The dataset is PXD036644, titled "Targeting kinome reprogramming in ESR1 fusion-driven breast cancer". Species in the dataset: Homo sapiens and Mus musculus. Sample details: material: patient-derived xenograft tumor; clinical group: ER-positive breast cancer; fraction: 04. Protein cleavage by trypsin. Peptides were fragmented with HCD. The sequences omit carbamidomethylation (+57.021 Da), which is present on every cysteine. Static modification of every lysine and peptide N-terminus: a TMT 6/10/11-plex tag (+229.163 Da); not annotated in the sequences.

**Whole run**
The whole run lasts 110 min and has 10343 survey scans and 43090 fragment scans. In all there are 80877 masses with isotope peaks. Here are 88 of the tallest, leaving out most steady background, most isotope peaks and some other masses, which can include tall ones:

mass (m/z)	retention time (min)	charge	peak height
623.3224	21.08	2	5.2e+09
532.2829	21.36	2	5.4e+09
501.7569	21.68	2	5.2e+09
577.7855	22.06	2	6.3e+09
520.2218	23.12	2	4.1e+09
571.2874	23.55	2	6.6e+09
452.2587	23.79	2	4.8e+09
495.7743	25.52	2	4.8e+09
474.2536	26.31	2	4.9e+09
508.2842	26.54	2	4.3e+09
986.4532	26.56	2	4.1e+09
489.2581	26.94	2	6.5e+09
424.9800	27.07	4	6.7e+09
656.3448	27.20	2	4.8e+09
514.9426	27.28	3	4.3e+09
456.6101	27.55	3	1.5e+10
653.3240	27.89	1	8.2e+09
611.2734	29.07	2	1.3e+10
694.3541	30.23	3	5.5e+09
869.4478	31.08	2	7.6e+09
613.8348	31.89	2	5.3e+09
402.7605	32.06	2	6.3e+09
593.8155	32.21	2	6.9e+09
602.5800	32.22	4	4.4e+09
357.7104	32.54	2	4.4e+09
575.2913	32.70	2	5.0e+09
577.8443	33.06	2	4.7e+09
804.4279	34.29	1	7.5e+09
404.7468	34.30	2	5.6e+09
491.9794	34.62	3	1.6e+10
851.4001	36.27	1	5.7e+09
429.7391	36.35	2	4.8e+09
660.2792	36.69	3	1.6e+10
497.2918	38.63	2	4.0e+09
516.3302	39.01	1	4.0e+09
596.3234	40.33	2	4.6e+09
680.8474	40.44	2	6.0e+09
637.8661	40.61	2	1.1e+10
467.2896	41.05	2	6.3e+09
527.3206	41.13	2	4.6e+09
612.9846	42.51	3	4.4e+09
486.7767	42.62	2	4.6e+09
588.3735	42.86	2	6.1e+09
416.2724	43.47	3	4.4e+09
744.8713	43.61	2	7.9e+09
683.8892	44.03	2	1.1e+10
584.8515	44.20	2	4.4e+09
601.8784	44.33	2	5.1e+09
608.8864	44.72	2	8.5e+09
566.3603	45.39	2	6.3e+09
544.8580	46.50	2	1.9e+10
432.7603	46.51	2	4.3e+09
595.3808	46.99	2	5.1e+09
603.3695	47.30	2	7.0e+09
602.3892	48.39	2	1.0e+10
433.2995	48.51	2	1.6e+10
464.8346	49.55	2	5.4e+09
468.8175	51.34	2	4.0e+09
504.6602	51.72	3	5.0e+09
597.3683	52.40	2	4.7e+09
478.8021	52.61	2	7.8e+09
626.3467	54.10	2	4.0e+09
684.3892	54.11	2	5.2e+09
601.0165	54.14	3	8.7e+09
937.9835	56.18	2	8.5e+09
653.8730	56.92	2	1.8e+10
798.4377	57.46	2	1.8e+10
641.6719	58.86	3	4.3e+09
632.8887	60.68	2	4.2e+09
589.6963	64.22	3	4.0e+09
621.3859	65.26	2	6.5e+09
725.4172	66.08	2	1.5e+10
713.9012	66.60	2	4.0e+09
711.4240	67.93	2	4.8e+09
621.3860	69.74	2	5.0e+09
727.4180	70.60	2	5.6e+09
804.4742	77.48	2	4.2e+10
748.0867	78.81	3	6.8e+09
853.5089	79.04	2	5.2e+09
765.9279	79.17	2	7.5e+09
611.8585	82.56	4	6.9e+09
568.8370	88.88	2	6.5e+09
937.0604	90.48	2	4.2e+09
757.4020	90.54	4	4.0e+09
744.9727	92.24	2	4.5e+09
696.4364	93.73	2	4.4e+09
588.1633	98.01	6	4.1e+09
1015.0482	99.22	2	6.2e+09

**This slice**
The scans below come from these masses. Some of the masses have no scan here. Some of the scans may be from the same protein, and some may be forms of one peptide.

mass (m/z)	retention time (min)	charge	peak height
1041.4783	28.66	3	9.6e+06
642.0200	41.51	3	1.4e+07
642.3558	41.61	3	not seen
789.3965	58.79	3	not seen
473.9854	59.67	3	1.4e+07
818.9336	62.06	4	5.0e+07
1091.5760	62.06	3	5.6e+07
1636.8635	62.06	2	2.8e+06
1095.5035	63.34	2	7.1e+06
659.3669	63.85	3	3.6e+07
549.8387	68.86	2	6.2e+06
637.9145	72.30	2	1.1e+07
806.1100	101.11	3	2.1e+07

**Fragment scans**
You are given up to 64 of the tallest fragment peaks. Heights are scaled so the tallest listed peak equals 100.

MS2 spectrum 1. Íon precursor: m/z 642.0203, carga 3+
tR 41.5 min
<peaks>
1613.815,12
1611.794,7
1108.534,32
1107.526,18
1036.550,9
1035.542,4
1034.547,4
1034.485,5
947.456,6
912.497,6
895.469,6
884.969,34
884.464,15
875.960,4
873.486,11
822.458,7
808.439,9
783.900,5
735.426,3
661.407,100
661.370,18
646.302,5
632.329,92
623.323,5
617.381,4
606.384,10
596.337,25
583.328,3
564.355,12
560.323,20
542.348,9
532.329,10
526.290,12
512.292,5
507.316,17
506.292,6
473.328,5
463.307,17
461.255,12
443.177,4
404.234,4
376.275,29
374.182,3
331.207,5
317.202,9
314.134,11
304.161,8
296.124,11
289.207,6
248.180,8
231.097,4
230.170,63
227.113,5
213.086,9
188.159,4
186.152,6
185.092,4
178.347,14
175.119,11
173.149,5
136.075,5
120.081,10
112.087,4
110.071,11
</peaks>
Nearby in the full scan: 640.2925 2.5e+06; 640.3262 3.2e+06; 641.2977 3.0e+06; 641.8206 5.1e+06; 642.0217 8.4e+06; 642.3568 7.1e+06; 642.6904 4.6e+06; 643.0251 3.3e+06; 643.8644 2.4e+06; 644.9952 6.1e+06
Fragment matches:
376.28 → y1
463.31 → y2
564.36 → y3
661.41 → y4
331.21 → y4(2+)
873.49 → y6
317.20 → b1
404.23 → b2
461.26 → b3
560.32 → b4
661.37 → b5
808.44 → b6
895.47 → b7
526.29 → b8(2+)
632.33 → b10(2+)
506.29 → y7-H2O(2+)
1034.55 → b8-NH3
623.32 → b10-H2O(2+)
289.21 → a1
532.33 → a4
185.09 → PD-CO internal
213.09 → PD internal
296.12 → DPT-H2O internal
314.13 → DPT internal
112.09 → imm R-NH3
120.08 → imm F
230.17 → whole tag
1035.54 → b8-NH3 iso1
Best hit: SSGVTFSRPDPTSK [high, 99%]

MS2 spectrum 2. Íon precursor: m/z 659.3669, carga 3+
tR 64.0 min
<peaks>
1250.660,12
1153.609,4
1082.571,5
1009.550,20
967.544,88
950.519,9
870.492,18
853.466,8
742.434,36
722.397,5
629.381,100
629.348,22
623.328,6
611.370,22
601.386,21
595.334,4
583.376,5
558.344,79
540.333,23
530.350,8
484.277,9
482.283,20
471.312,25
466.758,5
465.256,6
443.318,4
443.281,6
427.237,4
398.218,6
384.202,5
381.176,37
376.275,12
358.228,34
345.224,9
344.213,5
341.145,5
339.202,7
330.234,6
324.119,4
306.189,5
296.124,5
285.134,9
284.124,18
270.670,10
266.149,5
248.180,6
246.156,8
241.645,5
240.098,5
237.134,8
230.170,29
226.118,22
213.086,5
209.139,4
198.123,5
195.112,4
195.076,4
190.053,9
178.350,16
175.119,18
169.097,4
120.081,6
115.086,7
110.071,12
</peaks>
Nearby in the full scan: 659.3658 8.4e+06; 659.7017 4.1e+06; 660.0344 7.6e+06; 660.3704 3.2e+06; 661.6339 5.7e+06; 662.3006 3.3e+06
Fragment matches:
175.12 → y1
246.16 → y2
345.22 → y3
482.28 → y4
241.65 → y4(2+)
629.35 → y5
742.43 → y6
870.49 → y7
967.54 → y8
484.28 → y8(2+)
1082.57 → y9
1153.61 → y10
1250.66 → y11
358.23 → b1
471.31 → b2
558.34 → b3
629.38 → b4
1009.55 → b8
465.26 → y4-NH3
853.47 → y7-NH3
427.24 → y7-NH3(2+)
950.52 → y8-NH3
540.33 → b3-H2O
611.37 → b4-H2O
330.23 → a1
443.32 → a2
530.35 → a3
601.39 → a4
169.10 → AP internal
195.11 → PP internal
198.12 → PQ-CO internal
209.14 → HV-CO internal
213.09 → DP internal
226.12 → PQ internal
237.13 → HV internal
266.15 → APP internal
284.12 → PAD internal
285.13 → FH internal
339.20 → PQL internal
341.15 → DPQ internal
381.18 → PPAD internal
384.20 → FHV internal
398.22 → LFH internal
623.33 → PQLFH internal
722.40 → PQLFHV internal
110.07 → imm H
120.08 → imm F
230.17 → whole tag
Best hit: QLSAPPADPQLFHVAR [high, 99%]

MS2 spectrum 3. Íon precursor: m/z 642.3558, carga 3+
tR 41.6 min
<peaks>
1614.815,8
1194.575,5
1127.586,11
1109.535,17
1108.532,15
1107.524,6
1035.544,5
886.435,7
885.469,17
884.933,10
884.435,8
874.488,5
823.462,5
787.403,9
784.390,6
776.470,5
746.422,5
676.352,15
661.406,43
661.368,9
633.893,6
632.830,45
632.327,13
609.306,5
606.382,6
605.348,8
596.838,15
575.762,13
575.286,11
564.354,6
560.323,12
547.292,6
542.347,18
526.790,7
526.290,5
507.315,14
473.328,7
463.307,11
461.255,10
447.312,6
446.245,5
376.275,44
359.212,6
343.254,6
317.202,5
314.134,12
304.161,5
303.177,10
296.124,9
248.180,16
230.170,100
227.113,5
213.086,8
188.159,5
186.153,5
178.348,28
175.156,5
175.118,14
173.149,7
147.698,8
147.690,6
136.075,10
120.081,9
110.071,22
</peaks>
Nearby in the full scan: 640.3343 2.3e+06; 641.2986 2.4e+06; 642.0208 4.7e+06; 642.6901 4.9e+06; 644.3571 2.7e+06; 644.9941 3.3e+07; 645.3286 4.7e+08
Fragment matches:
376.28 → y1
463.31 → y2
564.35 → y3
661.41 → y4
317.20 → b1
461.26 → b3
560.32 → b4
661.37 → b5
526.29 → b8(2+)
632.33 → b10(2+)
296.12 → DPT-H2O internal
314.13 → DPT internal
120.08 → imm F
230.17 → whole tag
526.79 → b8(2+) iso1
632.83 → b10(2+) iso1
Best hit: SSGVTFSRPDPTSK via the M+1 peak [high, 99%]

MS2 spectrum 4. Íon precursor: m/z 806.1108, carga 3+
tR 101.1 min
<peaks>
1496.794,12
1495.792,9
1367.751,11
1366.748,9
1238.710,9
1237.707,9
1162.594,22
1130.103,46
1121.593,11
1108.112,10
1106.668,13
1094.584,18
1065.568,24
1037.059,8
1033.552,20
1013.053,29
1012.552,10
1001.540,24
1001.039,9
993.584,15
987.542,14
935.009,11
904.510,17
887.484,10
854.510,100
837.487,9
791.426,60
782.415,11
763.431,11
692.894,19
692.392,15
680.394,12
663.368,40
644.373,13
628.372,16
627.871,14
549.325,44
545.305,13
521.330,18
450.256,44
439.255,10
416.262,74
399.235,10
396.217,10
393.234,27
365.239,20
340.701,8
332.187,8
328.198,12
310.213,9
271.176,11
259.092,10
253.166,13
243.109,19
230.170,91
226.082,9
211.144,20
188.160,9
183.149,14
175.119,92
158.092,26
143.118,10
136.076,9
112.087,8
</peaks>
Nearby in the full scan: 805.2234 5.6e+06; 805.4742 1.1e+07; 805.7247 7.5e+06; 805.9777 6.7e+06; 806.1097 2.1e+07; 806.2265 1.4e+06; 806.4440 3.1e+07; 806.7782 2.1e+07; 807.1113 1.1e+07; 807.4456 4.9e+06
Fragment matches:
175.12 → y1
416.26 → y4
545.31 → y5
644.37 → y6
854.51 → y8
627.87 → y11(2+)
692.39 → y12(2+)
1012.55 → y18(2+)
393.23 → b1
450.26 → b2
549.33 → b3
663.37 → b4
791.43 → b5
904.51 → b6
1033.55 → b7
1162.59 → b8
1001.04 → b15(2+)
158.09 → y1-NH3
271.18 → y2-NH3
328.20 → y3-NH3
399.24 → y4-NH3
837.49 → y8-NH3
993.58 → y9-NH3
1106.67 → y10-NH3
1237.71 → y11-NH3
1366.75 → y12-NH3
1495.79 → y13-NH3
887.48 → b6-NH3
365.24 → a1
521.33 → a3
763.43 → a5
183.15 → PL-CO internal
211.14 → PL internal
243.11 → NQ internal
259.09 → EE internal
310.21 → PLV internal
439.26 → PLVE internal
112.09 → imm R-NH3
136.08 → imm Y
230.17 → whole tag
628.37 → y11(2+) iso1
692.89 → y12(2+) iso1
1238.71 → y11-NH3 iso1
1367.75 → y12-NH3 iso1
1496.79 → y13-NH3 iso1
Best hit: YGVNQLEEMLRPLVEAGLR [high, 99%]

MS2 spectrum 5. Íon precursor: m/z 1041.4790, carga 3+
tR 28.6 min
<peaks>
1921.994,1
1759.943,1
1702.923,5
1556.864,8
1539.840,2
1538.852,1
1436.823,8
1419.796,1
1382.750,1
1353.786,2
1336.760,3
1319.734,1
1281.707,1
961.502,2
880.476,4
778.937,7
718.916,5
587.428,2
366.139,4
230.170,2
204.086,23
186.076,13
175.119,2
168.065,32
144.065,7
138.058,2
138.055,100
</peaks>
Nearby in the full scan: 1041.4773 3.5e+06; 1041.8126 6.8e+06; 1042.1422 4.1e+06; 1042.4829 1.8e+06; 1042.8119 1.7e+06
Fragment matches:
175.12 → y1
587.43 → b1
138.06 → HexNAc fragment oxonium
144.07 → HexNAc fragment oxonium
168.07 → HexNAc-2H2O oxonium
186.08 → HexNAc-H2O oxonium
204.09 → HexNAc oxonium
366.14 → HexHexNAc oxonium
778.94 → Y1(2+)
880.48 → Y2(2+)
961.50 → Y3(2+)
1353.79 → Y0
1556.86 → Y1
1702.92 → Y1+Fuc
1759.94 → Y2
1921.99 → Y3
230.17 → whole tag
Best hit: KFN[Glycan:HexNAc4Hex5Fuc1]TTER [fairly high, 90%]

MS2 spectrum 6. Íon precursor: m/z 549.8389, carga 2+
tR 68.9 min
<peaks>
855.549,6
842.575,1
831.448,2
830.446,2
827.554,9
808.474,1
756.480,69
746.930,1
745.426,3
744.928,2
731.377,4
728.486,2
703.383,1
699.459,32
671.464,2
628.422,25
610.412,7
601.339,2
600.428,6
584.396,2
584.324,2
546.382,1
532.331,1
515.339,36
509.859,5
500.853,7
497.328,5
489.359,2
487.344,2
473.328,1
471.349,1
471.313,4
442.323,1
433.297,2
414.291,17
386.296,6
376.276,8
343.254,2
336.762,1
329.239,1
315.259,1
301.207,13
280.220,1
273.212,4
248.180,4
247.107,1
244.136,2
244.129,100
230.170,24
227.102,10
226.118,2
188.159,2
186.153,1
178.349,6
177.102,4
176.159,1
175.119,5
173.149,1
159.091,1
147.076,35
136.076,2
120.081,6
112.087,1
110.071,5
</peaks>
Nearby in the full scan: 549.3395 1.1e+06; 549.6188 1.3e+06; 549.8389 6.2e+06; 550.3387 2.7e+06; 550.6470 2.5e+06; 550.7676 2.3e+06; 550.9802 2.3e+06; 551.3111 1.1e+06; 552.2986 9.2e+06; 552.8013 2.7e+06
Fragment matches:
147.08 → y1
244.13 → y2
301.21 → b1
414.29 → b2
515.34 → b3
628.42 → b4
699.46 → b5
756.48 → b6
855.55 → b7
226.12 → y2-H2O
227.10 → y2-NH3
497.33 → b3-H2O
610.41 → b4-H2O
273.21 → a1
386.30 → a2
487.34 → a3
600.43 → a4
671.46 → a5
728.49 → a6
827.55 → a7
230.17 → whole tag
Best hit: AITIAGVPQ [high, 99%]

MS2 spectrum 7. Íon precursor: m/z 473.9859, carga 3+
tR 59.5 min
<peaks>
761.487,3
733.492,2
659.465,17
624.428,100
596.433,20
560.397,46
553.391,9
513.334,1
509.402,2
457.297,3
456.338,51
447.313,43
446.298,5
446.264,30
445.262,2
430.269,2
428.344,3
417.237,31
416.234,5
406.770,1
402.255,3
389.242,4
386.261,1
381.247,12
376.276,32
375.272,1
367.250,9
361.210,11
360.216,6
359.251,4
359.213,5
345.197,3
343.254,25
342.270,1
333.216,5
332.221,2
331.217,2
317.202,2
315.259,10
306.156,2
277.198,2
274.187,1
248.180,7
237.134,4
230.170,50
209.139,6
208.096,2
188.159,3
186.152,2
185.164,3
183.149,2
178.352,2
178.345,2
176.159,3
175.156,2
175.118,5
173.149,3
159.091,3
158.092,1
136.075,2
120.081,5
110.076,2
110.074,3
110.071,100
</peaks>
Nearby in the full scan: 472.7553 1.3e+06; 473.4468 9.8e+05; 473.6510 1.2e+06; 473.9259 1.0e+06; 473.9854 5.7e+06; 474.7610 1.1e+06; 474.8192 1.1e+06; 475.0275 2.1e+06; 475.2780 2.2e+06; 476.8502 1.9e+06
Fragment matches:
376.28 → y1
447.31 → y2
560.40 → y3
659.47 → y4
343.25 → b1
456.34 → b2
553.39 → b3
624.43 → b4
761.49 → b5
381.25 → b5(2+)
359.25 → y1-NH3
315.26 → a1
428.34 → a2
596.43 → a4
733.49 → a5
209.14 → HV-CO internal
237.13 → HV internal
306.16 → PAH internal
110.07 → imm H
230.17 → whole tag
Best hit: IIPAHVIAK [high, 99%]

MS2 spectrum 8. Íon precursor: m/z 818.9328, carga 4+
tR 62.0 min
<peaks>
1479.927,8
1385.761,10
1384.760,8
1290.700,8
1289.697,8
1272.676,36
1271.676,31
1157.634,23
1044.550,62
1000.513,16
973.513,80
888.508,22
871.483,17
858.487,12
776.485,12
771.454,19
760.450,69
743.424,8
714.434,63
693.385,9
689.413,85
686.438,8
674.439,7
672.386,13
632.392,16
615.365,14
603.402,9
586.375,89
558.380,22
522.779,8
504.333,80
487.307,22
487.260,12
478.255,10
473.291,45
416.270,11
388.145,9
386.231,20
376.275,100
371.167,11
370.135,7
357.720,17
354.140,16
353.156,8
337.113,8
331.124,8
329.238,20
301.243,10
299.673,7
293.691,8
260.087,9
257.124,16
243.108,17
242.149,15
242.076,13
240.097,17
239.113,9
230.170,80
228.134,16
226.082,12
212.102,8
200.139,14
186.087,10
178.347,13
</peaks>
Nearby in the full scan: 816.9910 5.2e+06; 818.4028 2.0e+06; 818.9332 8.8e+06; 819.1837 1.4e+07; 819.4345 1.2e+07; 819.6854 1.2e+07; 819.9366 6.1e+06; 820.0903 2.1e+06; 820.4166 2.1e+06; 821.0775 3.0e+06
Fragment matches:
376.28 → y1
504.33 → y2
632.39 → y3
689.41 → y4
760.45 → y5
888.51 → y6
1289.70 → y11
329.24 → b1
416.27 → b2
473.29 → b3
586.38 → b4
714.43 → b5
771.45 → b6
858.49 → b7
973.51 → b8
1044.55 → b9
1157.63 → b10
1271.68 → b11
1384.76 → b12
487.31 → y2-NH3
615.37 → y3-NH3
672.39 → y4-NH3
743.42 → y5-NH3
871.48 → y6-NH3
1272.68 → y11-NH3
301.24 → a1
558.38 → a4
686.44 → a5
186.09 → QG internal
200.14 → LN-CO internal
228.13 → LN internal
242.08 → GSD-H2O internal
242.15 → LQ internal
243.11 → QN internal
257.12 → QQ internal
260.09 → GSD internal
331.12 → GSDA internal
371.17 → QQN internal
388.15 → QGSD internal
230.17 → whole tag
1290.70 → y11 iso1
1385.76 → b12 iso1
Best hit: VSGLQGSDALNIQQNQTSGGSLQAGQQK [high, 99%]

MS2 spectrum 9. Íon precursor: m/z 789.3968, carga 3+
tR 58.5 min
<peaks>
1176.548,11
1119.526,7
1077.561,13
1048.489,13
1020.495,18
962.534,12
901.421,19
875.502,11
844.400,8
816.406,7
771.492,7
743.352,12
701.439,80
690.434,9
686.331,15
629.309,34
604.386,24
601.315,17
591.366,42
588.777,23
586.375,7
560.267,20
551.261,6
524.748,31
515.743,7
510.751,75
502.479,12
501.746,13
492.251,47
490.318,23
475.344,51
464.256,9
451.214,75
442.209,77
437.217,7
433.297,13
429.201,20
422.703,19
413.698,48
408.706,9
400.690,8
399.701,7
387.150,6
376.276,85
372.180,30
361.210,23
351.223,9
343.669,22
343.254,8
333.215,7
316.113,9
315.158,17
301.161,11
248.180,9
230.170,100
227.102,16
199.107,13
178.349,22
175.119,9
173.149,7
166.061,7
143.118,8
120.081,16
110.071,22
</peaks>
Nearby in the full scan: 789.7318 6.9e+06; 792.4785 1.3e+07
Fragment matches:
376.28 → y1
475.34 → y2
604.39 → y3
701.44 → y4
351.22 → y4(2+)
875.50 → y6
962.53 → y7
1077.56 → y8
361.21 → b1
492.25 → b2
629.31 → b3
315.16 → b3(2+)
686.33 → b4
343.67 → b4(2+)
743.35 → b5
372.18 → b5(2+)
844.40 → b6
422.70 → b6(2+)
901.42 → b7
451.21 → b7(2+)
1048.49 → b8
524.75 → b8(2+)
1119.53 → b9
560.27 → b9(2+)
1176.55 → b10
588.78 → b10(2+)
586.38 → y3-H2O
413.70 → b6-H2O(2+)
442.21 → b7-H2O(2+)
515.74 → b8-H2O(2+)
551.26 → b9-H2O(2+)
333.22 → a1
464.26 → a2
601.32 → a3
816.41 → a6
1020.50 → a8
199.11 → PE-CO internal
227.10 → PE internal
110.07 → imm H
120.08 → imm F
230.17 → whole tag
Best hit: MMHGGTGFAGIDSSSPEVK [high, 99%]

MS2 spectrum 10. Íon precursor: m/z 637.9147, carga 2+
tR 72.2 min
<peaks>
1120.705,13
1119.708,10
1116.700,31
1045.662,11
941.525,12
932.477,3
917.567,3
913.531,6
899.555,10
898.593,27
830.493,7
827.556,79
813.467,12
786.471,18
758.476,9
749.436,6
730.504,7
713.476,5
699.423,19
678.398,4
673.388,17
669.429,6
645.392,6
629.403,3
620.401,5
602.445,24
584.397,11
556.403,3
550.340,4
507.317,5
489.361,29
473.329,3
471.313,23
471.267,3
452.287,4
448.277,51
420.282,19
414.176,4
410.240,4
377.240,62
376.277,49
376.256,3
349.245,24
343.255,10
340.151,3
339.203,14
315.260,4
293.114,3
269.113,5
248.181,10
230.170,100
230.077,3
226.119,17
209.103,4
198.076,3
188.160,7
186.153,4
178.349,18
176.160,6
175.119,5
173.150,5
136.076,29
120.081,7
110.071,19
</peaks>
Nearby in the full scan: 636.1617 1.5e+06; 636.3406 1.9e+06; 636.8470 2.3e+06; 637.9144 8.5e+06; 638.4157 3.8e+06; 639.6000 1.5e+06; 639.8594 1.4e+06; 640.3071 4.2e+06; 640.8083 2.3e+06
Fragment matches:
376.28 → y1
489.36 → y2
602.45 → y3
730.50 → y4
827.56 → y5
898.59 → y6
377.24 → b1
448.28 → b2
673.39 → b4
786.47 → b5
899.56 → b6
713.48 → y4-NH3
349.25 → a1
420.28 → a2
645.39 → a4
758.48 → a5
629.40 → parent-NH3(2+)
226.12 → PQ internal
339.20 → PQL internal
410.24 → APQL internal
452.29 → PQLL internal
120.08 → imm F
230.17 → whole tag
Best hit: FAPQLLK [high, 99%]

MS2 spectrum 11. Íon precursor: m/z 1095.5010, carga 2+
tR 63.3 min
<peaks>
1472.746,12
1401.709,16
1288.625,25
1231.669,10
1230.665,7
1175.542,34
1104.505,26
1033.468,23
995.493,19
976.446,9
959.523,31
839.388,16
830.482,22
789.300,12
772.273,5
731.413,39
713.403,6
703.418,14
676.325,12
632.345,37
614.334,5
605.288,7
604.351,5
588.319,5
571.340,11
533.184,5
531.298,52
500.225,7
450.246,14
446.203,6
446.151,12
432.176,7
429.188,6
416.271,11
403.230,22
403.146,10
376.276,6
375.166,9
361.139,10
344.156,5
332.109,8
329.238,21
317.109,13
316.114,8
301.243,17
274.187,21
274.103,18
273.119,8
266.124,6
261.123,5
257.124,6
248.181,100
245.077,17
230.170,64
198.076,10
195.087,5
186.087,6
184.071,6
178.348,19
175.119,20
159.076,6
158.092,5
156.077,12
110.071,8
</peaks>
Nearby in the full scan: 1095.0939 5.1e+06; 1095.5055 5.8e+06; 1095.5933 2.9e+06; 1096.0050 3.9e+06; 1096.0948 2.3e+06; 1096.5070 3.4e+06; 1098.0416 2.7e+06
Fragment matches: none made
Best hit: unassigned

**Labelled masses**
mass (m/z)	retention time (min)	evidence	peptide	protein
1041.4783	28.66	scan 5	KFN[Glycan:HexNAc4Hex5Fuc1]TTER	MUC16
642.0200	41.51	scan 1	SSGVTFSRPDPTSK	MUC16
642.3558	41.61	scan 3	SSGVTFSRPDPTSK via the M+1 peak	MUC16
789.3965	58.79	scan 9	MMHGGTGFAGIDSSSPEVK	PCBP1
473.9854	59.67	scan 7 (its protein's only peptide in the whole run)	IIPAHVIAK	SH3YL1 (rests on one peptide)
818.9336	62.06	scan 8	VSGLQGSDALNIQQNQTSGGSLQAGQQK	SP1
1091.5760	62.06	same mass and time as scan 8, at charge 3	VSGLQGSDALNIQQNQTSGGSLQAGQQK	SP1
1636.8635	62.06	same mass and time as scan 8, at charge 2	VSGLQGSDALNIQQNQTSGGSLQAGQQK	SP1
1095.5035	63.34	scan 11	no label	-
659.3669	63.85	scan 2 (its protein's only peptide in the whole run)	QLSAPPADPQLFHVAR	CARS1 (rests on one peptide)
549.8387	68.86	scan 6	AITIAGVPQ	PCBP1
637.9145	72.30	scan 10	FAPQLLK	Alad
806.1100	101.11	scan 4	YGVNQLEEMLRPLVEAGLR	Alad

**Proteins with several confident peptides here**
- Scans 1, 3 and 5: 2 peptides of Mucin-16 (MUC16, Q8WXI7, Homo sapiens). These scans cover residues 3795-3808 and 12412-12418 of its 14507 residues.
- Scans 4 and 10: 2 peptides of Delta-aminolevulinic acid dehydratase (Alad, P10518, Mus musculus). These scans cover residues 56-74 and 319-325 of its 330 residues.
- Scans 6 and 9: 2 peptides of Poly(rC)-binding protein 1 (PCBP1, Q15365, Homo sapiens). These scans cover residues 145-153 and 250-268 of its 356 residues.